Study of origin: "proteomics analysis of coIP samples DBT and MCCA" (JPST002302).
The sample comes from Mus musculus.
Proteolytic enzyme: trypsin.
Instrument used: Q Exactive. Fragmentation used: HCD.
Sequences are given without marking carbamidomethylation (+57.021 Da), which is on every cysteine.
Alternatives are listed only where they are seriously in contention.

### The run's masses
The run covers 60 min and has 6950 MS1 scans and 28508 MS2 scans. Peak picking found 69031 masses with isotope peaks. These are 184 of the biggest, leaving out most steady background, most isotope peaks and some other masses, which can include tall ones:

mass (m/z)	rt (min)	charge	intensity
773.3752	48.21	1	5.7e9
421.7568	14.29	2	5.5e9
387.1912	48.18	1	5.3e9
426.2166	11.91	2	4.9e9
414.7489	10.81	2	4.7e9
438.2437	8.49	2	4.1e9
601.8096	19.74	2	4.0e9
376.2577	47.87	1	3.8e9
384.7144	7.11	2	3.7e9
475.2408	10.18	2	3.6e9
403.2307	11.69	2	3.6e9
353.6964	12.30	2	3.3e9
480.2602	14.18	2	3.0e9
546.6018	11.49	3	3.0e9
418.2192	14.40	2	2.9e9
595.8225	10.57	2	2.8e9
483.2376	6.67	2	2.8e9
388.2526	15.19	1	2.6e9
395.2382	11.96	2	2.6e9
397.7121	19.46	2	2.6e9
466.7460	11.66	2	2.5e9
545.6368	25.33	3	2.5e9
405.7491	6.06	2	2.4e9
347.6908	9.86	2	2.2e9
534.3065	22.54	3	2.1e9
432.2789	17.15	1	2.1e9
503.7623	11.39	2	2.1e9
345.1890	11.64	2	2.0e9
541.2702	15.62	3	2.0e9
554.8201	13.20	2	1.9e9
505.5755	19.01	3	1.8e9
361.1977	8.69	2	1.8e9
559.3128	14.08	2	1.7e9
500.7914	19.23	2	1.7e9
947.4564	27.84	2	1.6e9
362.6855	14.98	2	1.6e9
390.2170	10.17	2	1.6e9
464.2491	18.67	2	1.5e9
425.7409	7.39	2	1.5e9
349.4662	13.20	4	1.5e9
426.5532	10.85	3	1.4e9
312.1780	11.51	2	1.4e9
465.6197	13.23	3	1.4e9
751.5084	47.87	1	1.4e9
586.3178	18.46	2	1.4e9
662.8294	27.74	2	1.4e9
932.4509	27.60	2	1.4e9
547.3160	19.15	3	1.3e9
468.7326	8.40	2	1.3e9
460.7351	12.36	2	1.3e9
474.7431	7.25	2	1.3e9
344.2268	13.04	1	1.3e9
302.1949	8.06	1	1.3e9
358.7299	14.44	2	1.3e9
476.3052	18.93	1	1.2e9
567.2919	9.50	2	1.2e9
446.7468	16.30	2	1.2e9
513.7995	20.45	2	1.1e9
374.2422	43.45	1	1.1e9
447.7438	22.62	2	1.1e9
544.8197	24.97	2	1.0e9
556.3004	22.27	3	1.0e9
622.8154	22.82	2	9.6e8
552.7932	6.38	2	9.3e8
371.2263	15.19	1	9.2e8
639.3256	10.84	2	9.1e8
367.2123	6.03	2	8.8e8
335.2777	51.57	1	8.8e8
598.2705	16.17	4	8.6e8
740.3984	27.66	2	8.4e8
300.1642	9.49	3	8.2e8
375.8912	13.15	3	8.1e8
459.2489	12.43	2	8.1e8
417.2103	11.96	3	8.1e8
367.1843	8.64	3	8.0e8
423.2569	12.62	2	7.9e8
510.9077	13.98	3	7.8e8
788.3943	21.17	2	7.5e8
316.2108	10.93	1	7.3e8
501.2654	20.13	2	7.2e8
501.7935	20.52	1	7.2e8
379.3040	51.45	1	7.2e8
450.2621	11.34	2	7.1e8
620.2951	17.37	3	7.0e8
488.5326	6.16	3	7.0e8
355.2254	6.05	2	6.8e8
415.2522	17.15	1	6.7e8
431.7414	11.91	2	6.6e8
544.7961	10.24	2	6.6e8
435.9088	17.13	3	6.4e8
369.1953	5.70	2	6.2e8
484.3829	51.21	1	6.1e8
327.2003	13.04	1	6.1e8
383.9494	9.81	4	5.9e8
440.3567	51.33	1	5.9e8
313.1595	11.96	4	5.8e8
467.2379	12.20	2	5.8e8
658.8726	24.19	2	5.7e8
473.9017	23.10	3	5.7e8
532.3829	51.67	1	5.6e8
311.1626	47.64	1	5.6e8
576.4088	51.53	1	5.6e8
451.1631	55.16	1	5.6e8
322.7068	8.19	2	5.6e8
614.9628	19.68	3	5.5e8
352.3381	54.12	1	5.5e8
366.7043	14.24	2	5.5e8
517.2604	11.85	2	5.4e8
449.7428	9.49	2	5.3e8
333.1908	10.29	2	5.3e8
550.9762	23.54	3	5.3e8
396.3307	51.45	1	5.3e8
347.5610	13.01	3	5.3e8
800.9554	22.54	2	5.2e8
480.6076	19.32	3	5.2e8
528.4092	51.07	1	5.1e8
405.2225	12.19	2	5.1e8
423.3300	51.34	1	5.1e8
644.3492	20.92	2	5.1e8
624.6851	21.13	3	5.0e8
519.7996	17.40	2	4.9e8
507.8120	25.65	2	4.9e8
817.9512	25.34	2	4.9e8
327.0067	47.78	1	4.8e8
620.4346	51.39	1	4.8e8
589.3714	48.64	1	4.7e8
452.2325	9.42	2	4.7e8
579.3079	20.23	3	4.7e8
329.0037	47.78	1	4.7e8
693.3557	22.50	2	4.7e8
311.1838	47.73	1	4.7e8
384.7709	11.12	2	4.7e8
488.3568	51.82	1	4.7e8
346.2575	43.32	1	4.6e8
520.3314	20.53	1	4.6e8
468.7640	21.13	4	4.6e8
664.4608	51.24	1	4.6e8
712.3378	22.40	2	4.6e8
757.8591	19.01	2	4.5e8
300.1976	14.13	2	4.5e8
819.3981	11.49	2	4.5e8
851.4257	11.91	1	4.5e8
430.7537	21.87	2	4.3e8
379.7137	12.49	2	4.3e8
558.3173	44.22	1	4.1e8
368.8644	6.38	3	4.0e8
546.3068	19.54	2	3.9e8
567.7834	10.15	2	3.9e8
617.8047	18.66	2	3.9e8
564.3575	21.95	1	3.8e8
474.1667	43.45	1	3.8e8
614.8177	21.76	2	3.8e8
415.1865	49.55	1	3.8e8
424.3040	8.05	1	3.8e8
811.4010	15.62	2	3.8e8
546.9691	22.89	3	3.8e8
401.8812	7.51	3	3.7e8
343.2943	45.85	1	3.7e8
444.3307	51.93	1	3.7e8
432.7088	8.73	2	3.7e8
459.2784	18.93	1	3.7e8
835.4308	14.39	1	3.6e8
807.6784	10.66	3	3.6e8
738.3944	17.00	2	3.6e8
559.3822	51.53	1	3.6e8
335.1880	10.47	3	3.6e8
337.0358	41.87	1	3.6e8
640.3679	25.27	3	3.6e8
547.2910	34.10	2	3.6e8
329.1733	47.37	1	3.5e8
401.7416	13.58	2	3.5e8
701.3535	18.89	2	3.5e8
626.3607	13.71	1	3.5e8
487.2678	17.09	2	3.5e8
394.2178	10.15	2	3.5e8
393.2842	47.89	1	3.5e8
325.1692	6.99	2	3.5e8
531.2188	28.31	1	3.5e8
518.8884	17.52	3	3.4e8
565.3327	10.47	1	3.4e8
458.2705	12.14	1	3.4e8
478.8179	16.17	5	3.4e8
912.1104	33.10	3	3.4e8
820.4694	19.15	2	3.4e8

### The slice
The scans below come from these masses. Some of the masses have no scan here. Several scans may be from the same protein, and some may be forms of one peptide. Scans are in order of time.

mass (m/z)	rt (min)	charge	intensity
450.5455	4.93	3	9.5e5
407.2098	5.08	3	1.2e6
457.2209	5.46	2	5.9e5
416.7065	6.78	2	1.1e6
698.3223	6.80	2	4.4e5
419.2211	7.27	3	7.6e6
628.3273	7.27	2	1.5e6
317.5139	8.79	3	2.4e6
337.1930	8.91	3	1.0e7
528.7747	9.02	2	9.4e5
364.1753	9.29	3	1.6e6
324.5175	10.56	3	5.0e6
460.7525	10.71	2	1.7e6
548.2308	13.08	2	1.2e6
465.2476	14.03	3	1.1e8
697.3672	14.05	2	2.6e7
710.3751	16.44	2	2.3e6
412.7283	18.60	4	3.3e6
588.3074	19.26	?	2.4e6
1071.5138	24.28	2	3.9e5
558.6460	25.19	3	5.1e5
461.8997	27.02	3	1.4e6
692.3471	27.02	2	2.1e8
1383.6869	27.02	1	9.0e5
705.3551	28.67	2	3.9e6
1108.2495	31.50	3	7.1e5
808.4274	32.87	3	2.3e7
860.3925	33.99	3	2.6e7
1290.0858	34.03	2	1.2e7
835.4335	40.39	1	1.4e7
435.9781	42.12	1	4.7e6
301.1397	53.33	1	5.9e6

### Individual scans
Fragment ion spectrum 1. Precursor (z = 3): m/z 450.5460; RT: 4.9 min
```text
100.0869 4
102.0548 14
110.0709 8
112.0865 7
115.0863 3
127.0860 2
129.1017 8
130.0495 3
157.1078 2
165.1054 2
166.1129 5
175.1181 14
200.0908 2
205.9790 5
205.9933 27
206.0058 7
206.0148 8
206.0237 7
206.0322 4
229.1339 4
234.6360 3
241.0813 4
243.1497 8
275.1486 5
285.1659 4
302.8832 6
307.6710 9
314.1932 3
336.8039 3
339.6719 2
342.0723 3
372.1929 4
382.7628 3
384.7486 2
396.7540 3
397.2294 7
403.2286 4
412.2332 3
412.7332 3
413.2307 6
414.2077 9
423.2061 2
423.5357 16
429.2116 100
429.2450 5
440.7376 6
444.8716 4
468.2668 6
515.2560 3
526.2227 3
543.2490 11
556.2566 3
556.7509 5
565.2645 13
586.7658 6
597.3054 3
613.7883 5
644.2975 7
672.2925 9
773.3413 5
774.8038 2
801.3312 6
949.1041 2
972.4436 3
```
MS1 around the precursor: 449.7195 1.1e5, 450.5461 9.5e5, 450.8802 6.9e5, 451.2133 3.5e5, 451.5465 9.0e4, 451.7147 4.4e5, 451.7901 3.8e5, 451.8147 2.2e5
Explained peaks: y1 = 175.1181; y2 2+ = 166.1129; y4 2+ = 275.1486; y5 2+ = 339.6719; b2 = 285.1659; b3 = 414.2077; b4 = 543.2490; b5 = 672.2925; b6 = 801.3312; y1-H2O = 157.1078; y2-NH3 = 314.1932; y4-CH4SO 2+ = 243.1497; y5-CH4SO 2+ = 307.6710; b4-NH3 = 526.2227; a4 = 515.2560; a5 = 644.2975; a6 = 773.3413; precursor-CH4SO 3+ = 429.2116; precursor-NH3 3+ = 444.8716; E immonium = 102.0548; R-NH3 immonium = 112.0865
Peptide candidates:
* RQEEEEAM[+15.9949]RR (0.99)

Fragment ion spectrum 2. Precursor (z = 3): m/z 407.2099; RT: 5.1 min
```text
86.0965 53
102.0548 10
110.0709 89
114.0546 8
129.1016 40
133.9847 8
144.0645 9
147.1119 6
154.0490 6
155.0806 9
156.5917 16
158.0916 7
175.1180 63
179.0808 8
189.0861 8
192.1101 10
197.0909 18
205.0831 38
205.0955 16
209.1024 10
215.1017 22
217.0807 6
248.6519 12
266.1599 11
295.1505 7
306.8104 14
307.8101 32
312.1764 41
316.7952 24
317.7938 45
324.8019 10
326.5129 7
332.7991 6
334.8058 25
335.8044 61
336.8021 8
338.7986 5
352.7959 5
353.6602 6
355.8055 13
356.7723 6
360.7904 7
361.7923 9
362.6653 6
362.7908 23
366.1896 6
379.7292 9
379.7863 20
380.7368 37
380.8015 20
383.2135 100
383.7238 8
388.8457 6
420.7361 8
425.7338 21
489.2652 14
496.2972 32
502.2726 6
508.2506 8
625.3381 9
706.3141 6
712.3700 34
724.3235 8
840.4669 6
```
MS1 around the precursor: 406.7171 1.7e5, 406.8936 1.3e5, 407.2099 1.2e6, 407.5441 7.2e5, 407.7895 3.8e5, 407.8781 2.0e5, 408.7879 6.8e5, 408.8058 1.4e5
Explained peaks: y1 = 175.1180; y2 = 312.1764; y2 2+ = 156.5917; y3 = 383.2135; y3 2+ = 192.1101; y4 = 496.2972; y4 2+ = 248.6519; y5 = 625.3381; y6 = 712.3700; y7 = 840.4669; y7 2+ = 420.7361; y8 2+ = 489.2652; y8 3+ = 326.5129; b4 = 508.2506; b6 = 724.3235; b6 2+ = 362.6653; y1-NH3 = 158.0916; y2-NH3 = 295.1505; y3-NH3 = 366.1896; b6-H2O = 706.3141; b6-H2O 2+ = 353.6602; a1 = 144.0645; a2 = 215.1017; SE-CO internal = 189.0861; AH internal = 209.1024; SE internal = 217.0807; HK internal = 266.1599; L/I immonium = 86.0965; E immonium = 102.0548; H immonium = 110.0709
Peptide candidates:
* [+42.0106]-EAHKSEIAHR (0.80)

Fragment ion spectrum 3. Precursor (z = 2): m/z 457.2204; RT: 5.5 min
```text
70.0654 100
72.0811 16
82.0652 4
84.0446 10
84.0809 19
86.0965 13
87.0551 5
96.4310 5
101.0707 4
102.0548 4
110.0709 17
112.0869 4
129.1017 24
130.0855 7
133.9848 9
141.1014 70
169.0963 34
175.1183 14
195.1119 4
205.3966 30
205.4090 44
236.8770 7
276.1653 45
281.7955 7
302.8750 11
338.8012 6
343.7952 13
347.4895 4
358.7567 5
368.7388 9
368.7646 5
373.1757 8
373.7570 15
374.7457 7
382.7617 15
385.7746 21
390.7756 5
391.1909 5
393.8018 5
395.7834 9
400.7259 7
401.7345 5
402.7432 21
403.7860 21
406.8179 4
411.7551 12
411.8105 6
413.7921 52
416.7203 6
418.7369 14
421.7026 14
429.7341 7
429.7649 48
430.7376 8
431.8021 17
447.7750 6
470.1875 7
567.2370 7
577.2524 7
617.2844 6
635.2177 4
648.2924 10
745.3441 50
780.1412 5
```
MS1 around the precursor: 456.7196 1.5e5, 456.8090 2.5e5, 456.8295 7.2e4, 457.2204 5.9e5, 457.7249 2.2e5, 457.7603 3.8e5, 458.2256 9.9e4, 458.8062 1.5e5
Explained peaks: y1 = 175.1183; y2 = 276.1653; y3 = 391.1909; y5 = 577.2524; y6 = 648.2924; y7 = 745.3441; y7 2+ = 373.1757; y8 2+ = 421.7026; b2 = 169.0963; a2 = 141.1014; PAGED internal = 470.1875; PPAGED internal = 567.2370; P immonium = 70.0654; E-H2O immonium = 84.0446; E immonium = 102.0548; R-NH3 immonium = 112.0869
Peptide candidates:
* APPAGEDTR (0.99)

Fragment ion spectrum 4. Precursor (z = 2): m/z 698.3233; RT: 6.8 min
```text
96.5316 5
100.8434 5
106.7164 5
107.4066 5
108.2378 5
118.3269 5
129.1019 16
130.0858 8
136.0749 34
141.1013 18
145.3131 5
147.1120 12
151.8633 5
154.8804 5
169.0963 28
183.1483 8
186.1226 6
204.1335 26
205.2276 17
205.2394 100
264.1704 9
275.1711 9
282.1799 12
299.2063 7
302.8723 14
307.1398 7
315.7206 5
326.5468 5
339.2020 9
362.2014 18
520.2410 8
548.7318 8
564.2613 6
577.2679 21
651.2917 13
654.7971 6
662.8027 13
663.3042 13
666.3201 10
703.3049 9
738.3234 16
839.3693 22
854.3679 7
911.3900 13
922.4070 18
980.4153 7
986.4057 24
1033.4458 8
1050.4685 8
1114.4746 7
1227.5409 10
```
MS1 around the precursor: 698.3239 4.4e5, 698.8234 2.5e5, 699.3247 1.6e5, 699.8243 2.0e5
Explained peaks: y1 = 147.1120; y2 = 204.1335; y3 = 275.1711; y4 = 362.2014; y6 = 564.2613; y7 = 651.2917; y8 = 738.3234; y9 = 839.3693; y10 = 986.4057; y12 = 1227.5409; y13 2+ = 662.8027; b2 = 169.0963; b3 = 282.1799; y1-H2O = 129.1019; y1-NH3 = 130.0858; y2-H2O = 186.1226; y10-CH4SO = 922.4070; y11-CH4SO = 1050.4685; y11-H2O 2+ = 548.7318; b3-H2O = 264.1704; a2 = 141.1013; precursor-CH4SO 2+ = 666.3201; PLQ internal = 339.2020; y13 2+ isotope = 663.3042
Peptide candidates:
* APLQM[+15.9949]TSSSDSAGK (0.99)

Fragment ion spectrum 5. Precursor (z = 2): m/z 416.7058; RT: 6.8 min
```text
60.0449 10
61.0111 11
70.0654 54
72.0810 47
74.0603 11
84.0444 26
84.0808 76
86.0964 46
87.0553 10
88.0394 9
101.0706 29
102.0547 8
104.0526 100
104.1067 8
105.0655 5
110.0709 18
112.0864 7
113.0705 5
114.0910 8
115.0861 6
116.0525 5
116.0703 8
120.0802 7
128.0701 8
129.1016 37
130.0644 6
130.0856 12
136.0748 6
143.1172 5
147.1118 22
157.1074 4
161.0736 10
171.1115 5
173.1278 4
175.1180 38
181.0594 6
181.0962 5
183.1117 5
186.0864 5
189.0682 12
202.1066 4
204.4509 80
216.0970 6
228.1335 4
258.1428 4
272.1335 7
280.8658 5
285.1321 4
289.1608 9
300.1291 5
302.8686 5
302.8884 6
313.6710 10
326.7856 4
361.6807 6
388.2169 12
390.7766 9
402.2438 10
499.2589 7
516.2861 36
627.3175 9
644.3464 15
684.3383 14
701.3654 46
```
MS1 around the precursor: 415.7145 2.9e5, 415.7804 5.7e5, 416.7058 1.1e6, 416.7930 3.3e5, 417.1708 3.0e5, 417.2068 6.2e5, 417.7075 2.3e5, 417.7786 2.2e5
Explained peaks: y1 = 175.1180; y2 = 289.1608; y3 = 402.2438; y4 = 516.2861; y5 = 644.3464; y6 = 701.3654; b2 = 189.0682; y1-H2O = 157.1074; y2-NH3 = 272.1335; y4-NH3 = 499.2589; y5-NH3 = 627.3175; y6-NH3 = 684.3383; a2 = 161.0736; GQN internal = 300.1291; Q-NH3 immonium = 84.0444; L/I immonium = 86.0964; N immonium = 87.0553; Q immonium = 101.0706; M immonium = 104.0526; R-NH3 immonium = 112.0864
Peptide candidates:
* MGQNLNR (0.99)

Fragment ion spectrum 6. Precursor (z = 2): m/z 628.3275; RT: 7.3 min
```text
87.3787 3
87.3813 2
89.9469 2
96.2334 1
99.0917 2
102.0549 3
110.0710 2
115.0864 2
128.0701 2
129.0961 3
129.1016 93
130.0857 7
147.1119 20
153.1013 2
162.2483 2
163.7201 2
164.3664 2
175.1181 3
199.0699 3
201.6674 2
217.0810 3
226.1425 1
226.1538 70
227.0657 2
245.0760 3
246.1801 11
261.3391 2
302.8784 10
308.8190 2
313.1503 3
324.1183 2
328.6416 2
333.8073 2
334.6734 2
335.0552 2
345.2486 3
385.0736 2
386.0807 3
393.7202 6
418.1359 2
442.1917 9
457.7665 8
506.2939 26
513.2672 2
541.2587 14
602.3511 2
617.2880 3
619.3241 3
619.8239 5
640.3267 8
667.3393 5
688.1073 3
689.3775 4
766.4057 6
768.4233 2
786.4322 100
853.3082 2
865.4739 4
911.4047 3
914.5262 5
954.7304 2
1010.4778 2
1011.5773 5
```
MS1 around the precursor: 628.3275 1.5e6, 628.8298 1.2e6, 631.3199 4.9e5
Explained peaks: y1 = 147.1119; y2 = 246.1801; y3 = 345.2486; y5 = 602.3511; y6 = 689.3775; y7 = 786.4322; y7 2+ = 393.7202; y8 = 914.5262; y8 2+ = 457.7665; y9 = 1011.5773; y9 2+ = 506.2939; b2 = 245.0760; b8 = 911.4047; b9 = 1010.4778; y1-H2O = 129.1016; y1-NH3 = 130.0857; y7-H2O = 768.4233; b2-H2O = 227.0657; b3-H2O = 324.1183; a1 = 102.0549; a2 = 217.0810; precursor-H2O 2+ = 619.3241; PK internal = 226.1538; PSQ internal = 313.1503; PSQE internal = 442.1917; PSQEV internal = 541.2587; PSQEVV internal = 640.3267; PKPSQE internal = 667.3393; precursor-H2O 2+ isotope = 619.8239
Peptide candidates:
* EDPKPSQEVVK (0.99)

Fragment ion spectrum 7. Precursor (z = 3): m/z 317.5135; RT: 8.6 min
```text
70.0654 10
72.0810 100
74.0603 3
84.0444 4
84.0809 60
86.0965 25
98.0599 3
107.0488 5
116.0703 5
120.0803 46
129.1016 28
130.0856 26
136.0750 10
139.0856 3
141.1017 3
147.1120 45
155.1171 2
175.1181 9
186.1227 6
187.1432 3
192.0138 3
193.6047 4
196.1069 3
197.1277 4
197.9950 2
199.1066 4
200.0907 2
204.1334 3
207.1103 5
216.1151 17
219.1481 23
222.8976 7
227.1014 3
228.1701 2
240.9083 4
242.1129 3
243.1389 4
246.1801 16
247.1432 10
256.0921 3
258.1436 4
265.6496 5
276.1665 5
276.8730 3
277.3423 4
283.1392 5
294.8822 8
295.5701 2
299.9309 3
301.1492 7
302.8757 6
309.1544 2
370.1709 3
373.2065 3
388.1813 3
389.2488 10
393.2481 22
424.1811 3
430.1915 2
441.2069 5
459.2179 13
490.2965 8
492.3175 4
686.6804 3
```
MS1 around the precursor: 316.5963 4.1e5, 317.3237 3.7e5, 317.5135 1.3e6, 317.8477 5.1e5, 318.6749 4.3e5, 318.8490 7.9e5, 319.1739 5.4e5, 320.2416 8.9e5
Explained peaks: y1 = 147.1120; y1 2+ = 74.0603; y2 = 246.1801; y3 = 393.2481; y3 2+ = 197.1277; y4 = 492.3175; b2 = 186.1227; b3 = 301.1492; b4 = 388.1813; b5 = 459.2179; y1-H2O = 129.1016; y1-NH3 = 130.0856; y2-H2O = 228.1701; b3-H2O = 283.1392; b4-H2O = 370.1709; b5-H2O = 441.2069; VF-CO internal = 219.1481; VF internal = 247.1432; SAV internal = 258.1436; V immonium = 72.0810; K-NH3 immonium = 84.0809; F immonium = 120.0803
Peptide candidates:
* GKDSAVFVK (0.99)

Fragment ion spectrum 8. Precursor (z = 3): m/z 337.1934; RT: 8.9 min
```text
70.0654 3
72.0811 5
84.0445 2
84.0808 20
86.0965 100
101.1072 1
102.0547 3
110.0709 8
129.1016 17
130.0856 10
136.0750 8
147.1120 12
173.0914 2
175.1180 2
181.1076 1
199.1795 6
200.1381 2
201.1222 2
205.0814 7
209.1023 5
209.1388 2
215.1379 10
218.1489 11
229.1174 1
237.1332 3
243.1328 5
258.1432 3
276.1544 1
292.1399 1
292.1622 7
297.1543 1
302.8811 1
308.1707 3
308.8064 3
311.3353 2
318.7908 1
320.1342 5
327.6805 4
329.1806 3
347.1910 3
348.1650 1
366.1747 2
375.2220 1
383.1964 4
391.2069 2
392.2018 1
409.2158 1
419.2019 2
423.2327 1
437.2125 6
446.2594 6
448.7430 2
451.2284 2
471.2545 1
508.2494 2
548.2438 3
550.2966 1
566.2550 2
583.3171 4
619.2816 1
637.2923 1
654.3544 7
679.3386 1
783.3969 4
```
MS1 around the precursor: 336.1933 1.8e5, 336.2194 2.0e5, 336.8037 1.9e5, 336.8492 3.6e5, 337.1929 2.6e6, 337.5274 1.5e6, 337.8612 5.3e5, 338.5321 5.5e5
Explained peaks: y1 = 147.1120; y2 = 218.1489; y3 = 347.1910; y4 = 446.2594; y5 = 583.3171; y5 2+ = 292.1622; y6 = 654.3544; y6 2+ = 327.6805; y7 = 783.3969; y7 2+ = 392.2018; y8 2+ = 448.7430; y1-H2O = 129.1016; y1-NH3 = 130.0856; y2-H2O = 200.1381; y2-NH3 = 201.1222; y3-H2O = 329.1806; y7-H2O 2+ = 383.1964; a2 = 199.1795; AH-CO internal = 181.1076; AH internal = 209.1023; HV-CO internal = 209.1388; LE-CO internal = 215.1379; VE internal = 229.1174; HV internal = 237.1332; LE internal = 243.1328; AHV internal = 308.1707; HVE-H2O internal = 348.1650; HVE internal = 366.1747; EAHV internal = 437.2125; LEAH internal = 451.2284; V immonium = 72.0811; E-H2O immonium = 84.0445; K-NH3 immonium = 84.0808; L/I immonium = 86.0965; K immonium = 101.1072; E immonium = 102.0547; H immonium = 110.0709
Peptide candidates:
* ILEAHVEAK (0.99)

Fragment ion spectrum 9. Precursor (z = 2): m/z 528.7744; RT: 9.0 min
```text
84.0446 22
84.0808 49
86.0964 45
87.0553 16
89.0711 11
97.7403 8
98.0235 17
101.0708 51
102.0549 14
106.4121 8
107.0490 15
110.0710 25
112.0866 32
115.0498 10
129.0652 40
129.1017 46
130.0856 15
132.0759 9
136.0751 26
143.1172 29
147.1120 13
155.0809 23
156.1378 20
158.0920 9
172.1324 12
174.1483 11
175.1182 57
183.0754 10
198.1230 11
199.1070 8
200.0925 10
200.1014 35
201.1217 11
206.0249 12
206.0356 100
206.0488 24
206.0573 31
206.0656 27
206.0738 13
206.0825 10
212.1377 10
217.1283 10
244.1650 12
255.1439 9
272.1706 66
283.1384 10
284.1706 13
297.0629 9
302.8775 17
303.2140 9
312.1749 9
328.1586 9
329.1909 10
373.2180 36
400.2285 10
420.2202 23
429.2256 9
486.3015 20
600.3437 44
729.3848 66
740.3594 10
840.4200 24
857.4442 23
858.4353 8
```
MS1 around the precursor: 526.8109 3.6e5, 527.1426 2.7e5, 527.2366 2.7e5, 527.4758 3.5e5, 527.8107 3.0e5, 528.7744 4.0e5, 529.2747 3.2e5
Explained peaks: y1 = 175.1182; y2 = 272.1706; y3 = 373.2180; y4 = 486.3015; y5 = 600.3437; y6 = 729.3848; y7 = 857.4442; y7 2+ = 429.2256; b2 = 129.0652; b3 = 200.1014; b4 = 328.1586; y1-NH3 = 158.0920; y2-NH3 = 255.1439; y7-NH3 = 840.4200; y7-H2O 2+ = 420.2202; a2 = 101.0708; TP internal = 199.1070; E-H2O immonium = 84.0446; L/I immonium = 86.0964; N immonium = 87.0553; E immonium = 102.0549; R-NH3 immonium = 112.0866
Peptide candidates:
* AGAQENLTPR (0.99)

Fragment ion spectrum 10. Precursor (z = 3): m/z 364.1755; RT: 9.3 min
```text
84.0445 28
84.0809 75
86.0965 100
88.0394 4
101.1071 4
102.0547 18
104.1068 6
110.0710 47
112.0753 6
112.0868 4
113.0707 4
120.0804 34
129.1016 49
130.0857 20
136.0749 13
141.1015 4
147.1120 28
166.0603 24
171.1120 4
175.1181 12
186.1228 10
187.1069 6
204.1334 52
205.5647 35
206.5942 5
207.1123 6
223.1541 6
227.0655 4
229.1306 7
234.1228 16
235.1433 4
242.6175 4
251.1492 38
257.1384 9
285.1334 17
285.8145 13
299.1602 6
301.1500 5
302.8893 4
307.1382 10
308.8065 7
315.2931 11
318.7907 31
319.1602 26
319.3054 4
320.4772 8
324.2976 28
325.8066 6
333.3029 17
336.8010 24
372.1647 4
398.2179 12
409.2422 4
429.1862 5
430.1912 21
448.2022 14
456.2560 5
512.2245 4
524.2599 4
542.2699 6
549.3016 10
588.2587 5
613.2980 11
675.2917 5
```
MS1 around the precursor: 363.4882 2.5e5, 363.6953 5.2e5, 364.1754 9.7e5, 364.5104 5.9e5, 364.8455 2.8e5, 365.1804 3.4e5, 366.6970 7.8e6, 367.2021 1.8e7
Explained peaks: y1 = 147.1120; y2 = 204.1334; y3 = 319.1602; y4 = 448.2022; b2 = 251.1492; b3 = 398.2179; b5 = 542.2699; y1-H2O = 129.1016; y1-NH3 = 130.0857; y2-H2O = 186.1228; y2-NH3 = 187.1069; y3-H2O = 301.1500; y4-H2O = 430.1912; y6-H2O = 588.2587; y7-H2O = 675.2917; b4-H2O 2+ = 234.1228; b5-H2O = 524.2599; a2 = 223.1541; HF-CO internal = 257.1384; HF internal = 285.1334; HFS internal = 372.1647; HFSG internal = 429.1862; E-H2O immonium = 84.0445; K-NH3 immonium = 84.0809; L/I immonium = 86.0965; D immonium = 88.0394; K immonium = 101.1071; E immonium = 102.0547; H immonium = 110.0710; F immonium = 120.0804
Peptide candidates:
* IHFSGTEDGK (0.99)

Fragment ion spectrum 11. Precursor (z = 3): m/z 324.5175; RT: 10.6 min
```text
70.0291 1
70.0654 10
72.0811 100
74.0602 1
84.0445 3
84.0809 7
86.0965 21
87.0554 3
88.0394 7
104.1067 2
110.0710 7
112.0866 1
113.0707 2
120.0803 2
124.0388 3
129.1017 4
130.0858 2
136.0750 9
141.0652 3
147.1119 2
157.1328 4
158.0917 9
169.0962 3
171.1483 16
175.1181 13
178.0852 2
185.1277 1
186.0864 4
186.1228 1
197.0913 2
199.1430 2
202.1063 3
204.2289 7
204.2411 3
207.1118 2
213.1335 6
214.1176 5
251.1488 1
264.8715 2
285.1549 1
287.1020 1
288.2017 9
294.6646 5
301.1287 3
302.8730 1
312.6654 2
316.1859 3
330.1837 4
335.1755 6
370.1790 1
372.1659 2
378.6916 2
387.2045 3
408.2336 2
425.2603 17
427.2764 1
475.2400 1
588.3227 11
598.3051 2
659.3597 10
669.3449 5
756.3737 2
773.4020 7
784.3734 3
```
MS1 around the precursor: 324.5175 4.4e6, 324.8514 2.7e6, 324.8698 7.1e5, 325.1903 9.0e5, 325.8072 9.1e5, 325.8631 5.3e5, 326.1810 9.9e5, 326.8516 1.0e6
Explained peaks: y1 = 175.1181; y2 = 288.2017; y3 = 425.2603; y3 2+ = 213.1335; y4 = 588.3227; y4 2+ = 294.6646; y5 = 659.3597; y5 2+ = 330.1837; y6 = 773.4020; y6 2+ = 387.2045; b2 = 199.1430; y1-NH3 = 158.0917; y3-NH3 = 408.2336; y6-NH3 = 756.3737; y6-NH3 2+ = 378.6916; a2 = 171.1483; NA internal = 186.0864; VN-CO internal = 186.1228; VN internal = 214.1176; HL internal = 251.1488; VNA internal = 285.1549; YH internal = 301.1287; AYH internal = 372.1659; V immonium = 72.0811; L/I immonium = 86.0965; N immonium = 87.0554; H immonium = 110.0710; R-NH3 immonium = 112.0866; Y immonium = 136.0750
Peptide candidates:
* VVNAYHLR (0.99)

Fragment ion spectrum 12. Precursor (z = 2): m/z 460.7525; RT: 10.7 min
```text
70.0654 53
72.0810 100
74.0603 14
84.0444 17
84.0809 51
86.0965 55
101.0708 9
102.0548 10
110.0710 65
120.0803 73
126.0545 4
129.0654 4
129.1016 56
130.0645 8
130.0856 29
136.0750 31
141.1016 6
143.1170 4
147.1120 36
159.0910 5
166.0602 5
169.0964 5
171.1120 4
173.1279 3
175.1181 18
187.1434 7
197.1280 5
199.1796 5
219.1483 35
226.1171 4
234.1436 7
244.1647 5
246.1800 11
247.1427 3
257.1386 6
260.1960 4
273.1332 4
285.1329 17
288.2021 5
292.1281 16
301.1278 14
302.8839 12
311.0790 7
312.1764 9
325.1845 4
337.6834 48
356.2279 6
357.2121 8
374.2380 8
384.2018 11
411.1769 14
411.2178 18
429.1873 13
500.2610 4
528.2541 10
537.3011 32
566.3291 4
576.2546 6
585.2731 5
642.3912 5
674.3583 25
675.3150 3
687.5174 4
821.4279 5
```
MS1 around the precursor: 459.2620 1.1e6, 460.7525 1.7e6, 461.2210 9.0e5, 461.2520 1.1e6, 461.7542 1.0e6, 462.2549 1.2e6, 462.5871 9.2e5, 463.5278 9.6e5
Explained peaks: y1 = 147.1120; y2 = 246.1800; y3 = 374.2380; y4 = 537.3011; y5 = 674.3583; y5 2+ = 337.6834; y6 = 821.4279; y6 2+ = 411.2178; b2 = 247.1427; b3 = 384.2018; b5 = 675.3150; y1-H2O = 129.1016; y1-NH3 = 130.0856; y3-H2O = 356.2279; y3-NH3 = 357.2121; a2 = 219.1483; FH-CO internal = 257.1386; HY-CO internal = 273.1332; FH internal = 285.1329; YQ internal = 292.1281; HY internal = 301.1278; HYQ internal = 429.1873; HYQV internal = 528.2541; FHYQ internal = 576.2546; V immonium = 72.0810; Q-NH3 immonium = 84.0444; K-NH3 immonium = 84.0809; Q immonium = 101.0708; H immonium = 110.0710; F immonium = 120.0803; Y immonium = 136.0750
Peptide candidates:
* VFHYQVK (0.99)

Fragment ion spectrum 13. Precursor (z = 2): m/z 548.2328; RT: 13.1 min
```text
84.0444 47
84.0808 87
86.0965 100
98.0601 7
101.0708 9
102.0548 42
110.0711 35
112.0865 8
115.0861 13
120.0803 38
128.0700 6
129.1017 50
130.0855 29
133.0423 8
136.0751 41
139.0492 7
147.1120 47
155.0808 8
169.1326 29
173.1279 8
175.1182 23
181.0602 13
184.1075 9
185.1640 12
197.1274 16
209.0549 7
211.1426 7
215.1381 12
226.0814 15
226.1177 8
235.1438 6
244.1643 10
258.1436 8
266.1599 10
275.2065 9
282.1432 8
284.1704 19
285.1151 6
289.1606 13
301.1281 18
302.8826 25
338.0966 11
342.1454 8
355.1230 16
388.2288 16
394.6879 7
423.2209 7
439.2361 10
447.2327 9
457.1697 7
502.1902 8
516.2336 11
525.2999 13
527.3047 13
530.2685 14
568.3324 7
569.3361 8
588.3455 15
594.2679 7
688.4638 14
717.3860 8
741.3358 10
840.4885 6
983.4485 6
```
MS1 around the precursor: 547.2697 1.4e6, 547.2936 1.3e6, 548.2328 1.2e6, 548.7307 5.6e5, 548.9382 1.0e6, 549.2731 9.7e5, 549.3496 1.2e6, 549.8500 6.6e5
Explained peaks: y1 = 147.1120; y2 = 284.1704; y3 = 447.2327; y4 = 594.2679; y5 = 741.3358; b2 = 226.0814; b3 = 355.1230; b4 = 502.1902; y1-H2O = 129.1017; y1-NH3 = 130.0855; y2-H2O = 266.1599; y4-CH4SO = 530.2685; b2-NH3 = 209.0549; b3-NH3 = 338.0966; a1 = 84.0444; precursor-CH4SO 2+ = 516.2336; K-NH3 immonium = 84.0808; Q immonium = 101.0708; E immonium = 102.0548; H immonium = 110.0711; F immonium = 120.0803; Y immonium = 136.0751
Peptide candidates:
* [-17.0265]-QNEFM[+15.9949]YHK (0.99)

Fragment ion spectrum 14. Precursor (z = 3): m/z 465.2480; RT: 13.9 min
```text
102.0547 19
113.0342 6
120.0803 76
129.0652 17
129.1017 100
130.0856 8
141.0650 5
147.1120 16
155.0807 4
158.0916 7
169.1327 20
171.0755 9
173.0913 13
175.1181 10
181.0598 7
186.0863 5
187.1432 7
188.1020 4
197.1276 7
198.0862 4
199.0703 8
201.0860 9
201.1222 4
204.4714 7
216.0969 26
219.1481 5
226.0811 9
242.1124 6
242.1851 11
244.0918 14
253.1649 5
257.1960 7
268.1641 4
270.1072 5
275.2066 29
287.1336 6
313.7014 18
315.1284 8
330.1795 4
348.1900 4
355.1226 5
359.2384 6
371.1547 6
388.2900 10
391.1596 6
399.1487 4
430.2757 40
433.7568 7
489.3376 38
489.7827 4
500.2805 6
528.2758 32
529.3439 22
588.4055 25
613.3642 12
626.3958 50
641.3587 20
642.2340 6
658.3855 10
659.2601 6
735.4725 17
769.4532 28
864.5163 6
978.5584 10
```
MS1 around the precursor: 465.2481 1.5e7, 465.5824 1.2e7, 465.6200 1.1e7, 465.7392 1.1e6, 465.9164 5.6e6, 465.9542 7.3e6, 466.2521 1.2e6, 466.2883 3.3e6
Explained peaks: y1 = 147.1120; y2 = 275.2066; y3 = 388.2900; y4 = 489.3376; y5 = 588.4055; y6 = 735.4725; y7 = 864.5163; y8 = 978.5584; y8 2+ = 489.7827; b2 = 216.0969; b3 = 287.1336; b6 = 659.2601; y1-H2O = 129.1017; y1-NH3 = 130.0856; y2-H2O = 257.1960; y6-H2O 2+ = 359.2384; b2-H2O = 198.0862; b2-NH3 = 199.0703; b3-NH3 = 270.1072; b4-NH3 = 399.1487; b6-NH3 = 642.2340; a2 = 188.1020; NAE internal = 315.1284; FVT-H2O internal = 330.1795; FVT internal = 348.1900; NEF internal = 391.1596; E immonium = 102.0547; F immonium = 120.0803
Peptide candidates:
* TNAENEFVTIKK (0.99)
Probable second peptide in the scan: LREELKPVALAR (3+), giving y1 = 175.1181; y4 = 430.2757; b4 = 528.2758; y5 = 529.3439; y6 = 626.3958; b5 = 641.3587; b6 = 769.4532

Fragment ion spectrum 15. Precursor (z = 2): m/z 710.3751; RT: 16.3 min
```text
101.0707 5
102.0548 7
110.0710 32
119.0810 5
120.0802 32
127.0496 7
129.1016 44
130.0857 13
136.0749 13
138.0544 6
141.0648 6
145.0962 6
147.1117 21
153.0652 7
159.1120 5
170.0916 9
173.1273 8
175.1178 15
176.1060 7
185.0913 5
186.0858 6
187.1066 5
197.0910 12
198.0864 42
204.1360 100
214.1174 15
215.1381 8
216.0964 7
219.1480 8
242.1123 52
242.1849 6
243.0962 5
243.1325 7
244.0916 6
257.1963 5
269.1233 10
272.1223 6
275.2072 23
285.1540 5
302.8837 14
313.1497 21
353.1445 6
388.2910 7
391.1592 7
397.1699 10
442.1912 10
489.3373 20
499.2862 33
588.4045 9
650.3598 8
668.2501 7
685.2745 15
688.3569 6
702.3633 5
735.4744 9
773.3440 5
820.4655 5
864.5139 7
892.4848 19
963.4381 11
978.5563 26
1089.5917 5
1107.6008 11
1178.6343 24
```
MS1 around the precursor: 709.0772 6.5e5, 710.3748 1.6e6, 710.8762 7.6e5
Compared with scan 14, the neutral mass is about 26.01 Da heavier. Recurring here: scan 14's y1, y2, y3, y4, y5, y6, y7 and y8. Shifted by that mass: that scan's b2 to 242.1123, b3 to 313.1497, b6 to 685.2745.
Explained peaks: y1 = 147.1117; y2 = 275.2072; y3 = 388.2910; y4 = 489.3373; y5 = 588.4045; y6 = 735.4744; y7 = 864.5139; y8 = 978.5563; y9 = 1107.6008; y10 = 1178.6343; b2 = 242.1123; b3 = 313.1497; b4 = 442.1912; b6 = 685.2745; y1-H2O = 129.1016; y1-NH3 = 130.0857; y2-H2O = 257.1963; y9-H2O = 1089.5917; b6-NH3 = 668.2501; a2 = 214.1174; a3 = 285.1540; NEF internal = 391.1592; E immonium = 102.0548; F immonium = 120.0802
Peptide candidates:
* [+26.0157]-TNAENEFVTIKK (0.80)

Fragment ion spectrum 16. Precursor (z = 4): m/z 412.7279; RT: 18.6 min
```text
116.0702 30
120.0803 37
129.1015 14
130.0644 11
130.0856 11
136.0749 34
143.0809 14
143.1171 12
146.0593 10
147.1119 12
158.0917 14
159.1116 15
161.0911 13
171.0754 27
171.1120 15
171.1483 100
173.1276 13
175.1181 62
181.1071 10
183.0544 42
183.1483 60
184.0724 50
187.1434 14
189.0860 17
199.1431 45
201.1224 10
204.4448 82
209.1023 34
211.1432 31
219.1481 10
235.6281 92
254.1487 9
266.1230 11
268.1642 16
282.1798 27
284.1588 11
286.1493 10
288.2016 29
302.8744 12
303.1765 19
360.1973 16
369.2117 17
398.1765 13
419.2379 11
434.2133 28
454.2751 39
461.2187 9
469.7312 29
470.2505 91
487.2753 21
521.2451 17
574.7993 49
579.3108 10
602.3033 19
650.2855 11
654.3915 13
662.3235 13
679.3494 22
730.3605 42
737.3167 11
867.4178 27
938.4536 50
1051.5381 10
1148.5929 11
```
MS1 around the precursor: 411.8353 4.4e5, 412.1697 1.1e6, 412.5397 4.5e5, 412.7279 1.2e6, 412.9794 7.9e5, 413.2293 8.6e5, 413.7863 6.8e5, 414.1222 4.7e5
Explained peaks: y1 = 175.1181; y2 = 288.2016; y7 = 938.4536; y7 2+ = 469.7312; y8 = 1051.5381; y9 = 1148.5929; y9 2+ = 574.7993; b2 = 199.1431; y1-NH3 = 158.0917; y7-NH3 2+ = 461.2187; b3-H2O = 268.1642; b4-H2O = 369.2117; a2 = 171.1483
Peptide candidates:
* VVSTLPITHQ[-17.0265]DWLR (0.35)

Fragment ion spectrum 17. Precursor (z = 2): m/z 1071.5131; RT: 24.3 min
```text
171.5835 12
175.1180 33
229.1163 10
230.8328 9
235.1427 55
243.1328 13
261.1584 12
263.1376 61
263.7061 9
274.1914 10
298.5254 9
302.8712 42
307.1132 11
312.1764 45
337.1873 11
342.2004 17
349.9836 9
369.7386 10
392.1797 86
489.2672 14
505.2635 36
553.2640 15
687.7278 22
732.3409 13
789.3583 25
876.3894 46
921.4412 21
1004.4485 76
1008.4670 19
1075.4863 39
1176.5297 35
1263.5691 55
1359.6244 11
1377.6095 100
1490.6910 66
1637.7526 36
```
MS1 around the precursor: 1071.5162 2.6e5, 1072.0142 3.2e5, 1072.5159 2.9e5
Explained peaks: y1 = 175.1180; y2 = 312.1764; y6 = 732.3409; y7 = 789.3583; y8 = 876.3894; y10 = 1004.4485; y11 = 1075.4863; y12 = 1176.5297; y13 = 1263.5691; y14 = 1377.6095; y15 = 1490.6910; y16 = 1637.7526; b2 = 263.1376; b3 = 392.1797; b4 = 505.2635; a2 = 235.1427; VE internal = 229.1163; EL internal = 243.1328; LF internal = 261.1584; VEL internal = 342.2004; VELF internal = 489.2672
Peptide candidates:
* YVELFLNSTAGASGGAYEHR (0.99)

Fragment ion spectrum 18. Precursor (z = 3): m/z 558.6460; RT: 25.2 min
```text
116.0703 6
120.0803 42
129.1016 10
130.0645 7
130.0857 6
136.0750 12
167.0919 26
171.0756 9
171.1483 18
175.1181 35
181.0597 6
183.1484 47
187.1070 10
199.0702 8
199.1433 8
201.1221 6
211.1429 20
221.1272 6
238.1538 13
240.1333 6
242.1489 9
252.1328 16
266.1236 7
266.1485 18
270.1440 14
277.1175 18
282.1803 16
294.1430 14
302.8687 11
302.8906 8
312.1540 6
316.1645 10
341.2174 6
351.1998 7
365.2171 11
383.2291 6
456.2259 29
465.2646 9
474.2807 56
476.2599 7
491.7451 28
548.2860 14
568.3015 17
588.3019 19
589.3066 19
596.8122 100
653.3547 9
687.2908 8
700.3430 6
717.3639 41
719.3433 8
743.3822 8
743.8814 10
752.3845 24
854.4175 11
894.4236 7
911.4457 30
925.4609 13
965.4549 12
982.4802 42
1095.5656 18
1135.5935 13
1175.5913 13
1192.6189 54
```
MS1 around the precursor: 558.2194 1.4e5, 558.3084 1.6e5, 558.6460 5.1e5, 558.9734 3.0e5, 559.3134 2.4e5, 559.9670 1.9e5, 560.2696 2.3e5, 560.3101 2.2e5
Explained peaks: y1 = 175.1181; y5 2+ = 266.1485; y10 = 1095.5656; y10 2+ = 548.2860; y11 = 1192.6189; y11 2+ = 596.8122; y12 2+ = 653.3547; b2 = 211.1429; y3-NH3 = 316.1645; y11-NH3 = 1175.5913; y11-NH3 2+ = 588.3019; a2 = 183.1484; Y immonium = 136.0750
Peptide candidates:
* LPRLPRGSYTPTGTR via the M+2 peak (0.40)

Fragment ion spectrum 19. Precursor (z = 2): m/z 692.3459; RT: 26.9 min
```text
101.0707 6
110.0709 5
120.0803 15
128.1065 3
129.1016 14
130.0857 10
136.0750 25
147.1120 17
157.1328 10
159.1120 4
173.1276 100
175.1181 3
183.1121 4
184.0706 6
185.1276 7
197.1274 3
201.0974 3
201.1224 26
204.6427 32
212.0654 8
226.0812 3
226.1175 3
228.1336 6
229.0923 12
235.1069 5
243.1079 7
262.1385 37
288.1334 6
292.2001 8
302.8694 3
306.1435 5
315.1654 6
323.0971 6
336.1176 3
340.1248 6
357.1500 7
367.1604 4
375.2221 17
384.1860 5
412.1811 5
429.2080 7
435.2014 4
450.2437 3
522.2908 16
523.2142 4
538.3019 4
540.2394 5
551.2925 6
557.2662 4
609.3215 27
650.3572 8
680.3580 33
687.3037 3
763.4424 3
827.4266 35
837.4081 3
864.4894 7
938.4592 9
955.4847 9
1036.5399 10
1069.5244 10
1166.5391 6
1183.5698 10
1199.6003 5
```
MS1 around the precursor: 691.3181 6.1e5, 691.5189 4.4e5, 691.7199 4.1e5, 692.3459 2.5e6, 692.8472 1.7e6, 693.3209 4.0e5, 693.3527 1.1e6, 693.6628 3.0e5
Explained peaks: y1 = 147.1120; y2 = 262.1385; y3 = 375.2221; y4 = 522.2908; y5 = 609.3215; y6 = 680.3580; y7 = 827.4266; y8 = 955.4847; y9 = 1069.5244; y10 = 1183.5698; b2 = 201.1224; b3 = 315.1654; b4 = 429.2080; b5 = 557.2662; y1-H2O = 129.1016; y1-NH3 = 130.0857; y8-NH3 = 938.4592; y10-NH3 = 1166.5391; b2-H2O = 183.1121; b4-NH3 = 412.1811; b5-NH3 = 540.2394; b6-NH3 = 687.3037; a2 = 173.1276; NN-CO internal = 201.0974; LN internal = 228.1336; NN internal = 229.0923; SF internal = 235.1069; NQ internal = 243.1079; FAS-H2O internal = 288.1334; FAS internal = 306.1435; NNQ internal = 357.1500; Q immonium = 101.0707; F immonium = 120.0803
Peptide candidates:
* SLNNQFASFIDK (0.99)

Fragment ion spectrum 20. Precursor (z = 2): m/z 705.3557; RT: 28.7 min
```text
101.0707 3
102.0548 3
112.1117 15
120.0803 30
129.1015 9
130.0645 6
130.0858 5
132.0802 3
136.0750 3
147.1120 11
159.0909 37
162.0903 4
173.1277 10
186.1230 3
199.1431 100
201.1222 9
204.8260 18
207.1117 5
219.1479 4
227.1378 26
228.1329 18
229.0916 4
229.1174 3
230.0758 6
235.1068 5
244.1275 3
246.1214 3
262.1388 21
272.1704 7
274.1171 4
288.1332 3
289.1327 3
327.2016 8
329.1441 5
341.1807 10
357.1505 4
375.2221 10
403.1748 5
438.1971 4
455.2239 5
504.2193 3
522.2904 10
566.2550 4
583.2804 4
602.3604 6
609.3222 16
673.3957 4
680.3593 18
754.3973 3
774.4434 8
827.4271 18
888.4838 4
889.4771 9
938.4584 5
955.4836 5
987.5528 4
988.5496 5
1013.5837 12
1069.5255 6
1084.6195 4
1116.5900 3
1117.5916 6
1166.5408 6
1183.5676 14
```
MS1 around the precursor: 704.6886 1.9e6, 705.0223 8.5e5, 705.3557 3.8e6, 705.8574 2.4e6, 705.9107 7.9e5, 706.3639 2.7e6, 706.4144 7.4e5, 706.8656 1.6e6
Against scan 19, this peptide measures about 26.02 Da heavier. The peaks in common include that scan's y3, y4, y5, y6, y7, y8, y9 and y10. Moved by the same mass: scan 19's b2 to 227.1378, b3 to 341.1807, b4 to 455.2239, b5 to 583.2804.
Explained peaks: y1 = 147.1120; y2 = 262.1388; y3 = 375.2221; y4 = 522.2904; y5 = 609.3222; y6 = 680.3593; y7 = 827.4271; y8 = 955.4836; y9 = 1069.5255; y10 = 1183.5676; b2 = 227.1378; b3 = 341.1807; b4 = 455.2239; b5 = 583.2804; y1-H2O = 129.1015; y1-NH3 = 130.0858; y2-H2O = 244.1275; y8-NH3 = 938.4584; y10-NH3 = 1166.5408; b4-NH3 = 438.1971; b5-NH3 = 566.2550; a2 = 199.1431; ID-CO internal = 201.1222; SF-CO internal = 207.1117; LN internal = 228.1329; NN internal = 229.0916; ID internal = 229.1174; SF internal = 235.1068; NNQ internal = 357.1505; NNQF internal = 504.2193; Q immonium = 101.0707; F immonium = 120.0803
Peptide candidates:
* [+26.0157]-SLNNQFASFIDK (0.65)

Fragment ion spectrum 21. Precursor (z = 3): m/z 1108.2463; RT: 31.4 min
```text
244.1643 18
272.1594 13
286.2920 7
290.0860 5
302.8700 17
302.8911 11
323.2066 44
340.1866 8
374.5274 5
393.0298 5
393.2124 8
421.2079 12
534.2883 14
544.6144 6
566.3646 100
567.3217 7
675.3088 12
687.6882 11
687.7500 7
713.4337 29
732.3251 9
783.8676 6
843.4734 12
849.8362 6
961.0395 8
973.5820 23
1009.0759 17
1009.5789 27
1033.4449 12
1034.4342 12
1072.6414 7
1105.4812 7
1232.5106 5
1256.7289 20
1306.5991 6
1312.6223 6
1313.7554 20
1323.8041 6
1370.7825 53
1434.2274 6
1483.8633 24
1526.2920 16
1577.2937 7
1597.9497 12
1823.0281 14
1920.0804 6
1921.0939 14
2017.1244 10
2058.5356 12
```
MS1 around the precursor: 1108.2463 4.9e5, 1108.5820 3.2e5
Explained peaks: y2 = 244.1643; y5 = 566.3646; y6 = 713.4337; y8 = 973.5820; y9 = 1072.6414; y11 = 1256.7289; y12 = 1313.7554; y13 = 1370.7825; y14 = 1483.8633; y17 = 1823.0281; y18 = 1920.0804; y19 = 2017.1244; y19 2+ = 1009.0759; y26 2+ = 1434.2274; y28 2+ = 1526.2920; b3 = 272.1594; b12 = 1306.5991; PPK internal = 323.2066; PEL internal = 340.1866; PPPE internal = 421.2079; PPPEL internal = 534.2883; y19 2+ isotope = 1009.5789
Peptide candidates:
* TVAPSTCSKP[+15.9949]TCPPPELLGGPSVFIFPPKPK (0.25)
* TVAP[+15.9949]STCSKPTCPPPELLGGPSVFIFPPKPK (0.10)

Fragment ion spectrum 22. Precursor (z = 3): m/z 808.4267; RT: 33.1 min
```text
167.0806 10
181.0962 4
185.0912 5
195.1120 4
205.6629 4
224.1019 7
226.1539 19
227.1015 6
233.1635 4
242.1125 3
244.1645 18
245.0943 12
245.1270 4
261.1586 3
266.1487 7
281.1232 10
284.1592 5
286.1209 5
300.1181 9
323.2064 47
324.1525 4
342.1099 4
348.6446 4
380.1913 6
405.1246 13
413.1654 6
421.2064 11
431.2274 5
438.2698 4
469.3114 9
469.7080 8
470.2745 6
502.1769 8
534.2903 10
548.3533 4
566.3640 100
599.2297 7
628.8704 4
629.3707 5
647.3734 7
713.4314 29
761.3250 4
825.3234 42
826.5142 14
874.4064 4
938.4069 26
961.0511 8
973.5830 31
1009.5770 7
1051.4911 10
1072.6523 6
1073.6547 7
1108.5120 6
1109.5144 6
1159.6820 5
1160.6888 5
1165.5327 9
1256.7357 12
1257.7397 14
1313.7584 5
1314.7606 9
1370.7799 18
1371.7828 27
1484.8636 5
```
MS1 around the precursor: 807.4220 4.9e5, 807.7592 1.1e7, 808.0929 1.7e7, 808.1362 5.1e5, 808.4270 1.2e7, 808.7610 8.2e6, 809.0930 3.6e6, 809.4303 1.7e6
Explained peaks: none made
Peptide candidates: not identified

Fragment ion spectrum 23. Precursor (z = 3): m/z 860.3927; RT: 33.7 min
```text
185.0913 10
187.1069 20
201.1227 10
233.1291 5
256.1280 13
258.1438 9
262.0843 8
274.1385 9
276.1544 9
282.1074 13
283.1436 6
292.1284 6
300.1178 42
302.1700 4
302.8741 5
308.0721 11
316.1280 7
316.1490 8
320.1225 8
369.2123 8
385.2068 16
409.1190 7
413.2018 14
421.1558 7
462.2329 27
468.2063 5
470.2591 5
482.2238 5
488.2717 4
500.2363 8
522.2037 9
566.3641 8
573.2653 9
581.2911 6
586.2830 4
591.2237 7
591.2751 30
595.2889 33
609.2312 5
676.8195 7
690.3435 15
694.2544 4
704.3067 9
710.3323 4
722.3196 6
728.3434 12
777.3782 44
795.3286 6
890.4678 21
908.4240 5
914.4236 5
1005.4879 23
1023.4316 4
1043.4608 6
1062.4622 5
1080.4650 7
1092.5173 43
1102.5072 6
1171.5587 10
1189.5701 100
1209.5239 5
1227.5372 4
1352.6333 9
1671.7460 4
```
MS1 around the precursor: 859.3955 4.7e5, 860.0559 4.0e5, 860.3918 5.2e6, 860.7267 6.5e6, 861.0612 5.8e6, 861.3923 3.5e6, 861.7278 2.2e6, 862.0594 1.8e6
Explained peaks: y2 = 276.1544; y3 = 462.2329; y4 = 591.2751; y5 = 690.3435; y6 = 777.3782; y7 = 890.4678; y8 = 1005.4879; y9 = 1092.5173; y10 = 1189.5701; y10 2+ = 595.2889; y11 = 1352.6333; y11 2+ = 676.8195; y14 = 1671.7460; b2 = 187.1069; b3 = 274.1385; b5 = 488.2717; b7 = 795.3286; b8 = 908.4240; b10 = 1080.4650; b11 = 1227.5372; y2-H2O = 258.1438; y4-H2O = 573.2653; y10-H2O = 1171.5587; y10-H2O 2+ = 586.2830; b3-H2O = 256.1280; b4-H2O = 369.2123; b5-H2O = 470.2591; b10-H2O = 1062.4622; b11-H2O = 1209.5239; PS internal = 185.0913; SL internal = 201.1227; TC internal = 262.0843; PSD-H2O internal = 282.1074; PSD internal = 300.1178; SLT internal = 302.1700; CM[+15.9949] internal = 308.0721; EW internal = 316.1280; SDI internal = 316.1490; N[+0.9840]GF internal = 320.1225; TCM[+15.9949] internal = 409.1190; PSDI internal = 413.2018; CM[+15.9949]I internal = 421.1558; PSDIS internal = 500.2363; LTCM[+15.9949] internal = 522.2037
Peptide candidates:
* SVSLTCM[+15.9949]IN[+0.9840]GFYPSDISVEWEK (0.98)

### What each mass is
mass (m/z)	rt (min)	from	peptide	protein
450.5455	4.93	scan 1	RQEEEEAM[+15.9949]RR	Ythdf3
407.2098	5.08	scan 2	[+42.0106]-EAHKSEIAHR (uncertain)	Alb, if the peptide is right
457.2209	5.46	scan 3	APPAGEDTR	Trim72
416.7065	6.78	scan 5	MGQNLNR	Ilk
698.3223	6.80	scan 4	APLQM[+15.9949]TSSSDSAGK	Ccdc9b
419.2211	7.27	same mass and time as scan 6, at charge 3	EDPKPSQEVVK	Smyd1
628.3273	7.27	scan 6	EDPKPSQEVVK	Smyd1
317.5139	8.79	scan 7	GKDSAVFVK	Lpl
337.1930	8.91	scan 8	ILEAHVEAK	Trim72
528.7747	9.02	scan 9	AGAQENLTPR	Ccdc9b
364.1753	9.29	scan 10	IHFSGTEDGK	Lpl
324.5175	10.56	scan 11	VVNAYHLR	Prkaa2
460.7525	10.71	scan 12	VFHYQVK	Lpl
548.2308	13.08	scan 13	[-17.0265]-QNEFM[+15.9949]YHK	Smyd1
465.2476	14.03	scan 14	TNAENEFVTIKK	KRT1 of Homo sapiens (or a close relative), a contaminant
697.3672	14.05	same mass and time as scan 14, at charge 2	TNAENEFVTIKK	KRT1 of Homo sapiens (or a close relative), a contaminant
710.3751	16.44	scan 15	[+26.0157]-TNAENEFVTIKK (uncertain)	KRT1 of Homo sapiens (or a close relative), a contaminant, if the peptide is right
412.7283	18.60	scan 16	VVSTLPITHQ[-17.0265]DWLR (only a guess)	-
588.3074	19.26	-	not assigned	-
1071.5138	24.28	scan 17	YVELFLNSTAGASGGAYEHR	Hnrnph1
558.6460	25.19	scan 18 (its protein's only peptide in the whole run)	LPRLPRGSYTPTGTR via the M+2 peak (only a guess)	Sgcd, if the peptide is right (rests on one peptide)
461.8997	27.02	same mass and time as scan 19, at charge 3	SLNNQFASFIDK	KRT1 of Homo sapiens (or a close relative), a contaminant
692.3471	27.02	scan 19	SLNNQFASFIDK	KRT1 of Homo sapiens (or a close relative), a contaminant
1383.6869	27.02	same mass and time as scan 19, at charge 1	SLNNQFASFIDK	KRT1 of Homo sapiens (or a close relative), a contaminant
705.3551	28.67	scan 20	[+26.0157]-SLNNQFASFIDK (uncertain)	KRT1 of Homo sapiens (or a close relative), a contaminant, if the peptide is right
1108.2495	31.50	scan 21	TVAPSTCSKP[+15.9949]TCPPPELLGGPSVFIFPPKPK (only a guess)	-
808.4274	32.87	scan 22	not assigned	-
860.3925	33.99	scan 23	SVSLTCM[+15.9949]IN[+0.9840]GFYPSDISVEWEK	-
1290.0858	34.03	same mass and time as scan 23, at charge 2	SVSLTCM[+15.9949]IN[+0.9840]GFYPSDISVEWEK	-
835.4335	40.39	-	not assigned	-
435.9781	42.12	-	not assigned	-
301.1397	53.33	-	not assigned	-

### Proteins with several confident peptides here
- Scans 3 and 8: 2 peptides of Tripartite motif-containing protein 72 (Trim72, Q1XH17). These scans cover residues 318-326 and 390-398 of its 477 residues.
- Scans 4 and 9: 2 peptides of Coiled-coil domain-containing protein 9B (Ccdc9b, A3KGF9). These scans cover residues 205-218 and 507-516 of its 545 residues.
- Scans 6 and 13: 2 peptides of Histone-lysine N-methyltransferase Smyd1 (Smyd1, P97443). These scans cover residues 293-303 and 453-460 of its 490 residues.
- Scans 7, 10 and 12: 3 peptides of Lipoprotein lipase (Lpl, P11152). These scans cover residues 340-356 and 456-464 of its 474 residues.
- Scans 14 and 19: 2 peptides of Keratin, type II cytoskeletal 1 (KRT1, P04264, Homo sapiens), a common contaminant. These scans cover residues 186-197 and 278-289 of its 644 residues. Scans 15 and 20 may belong here too.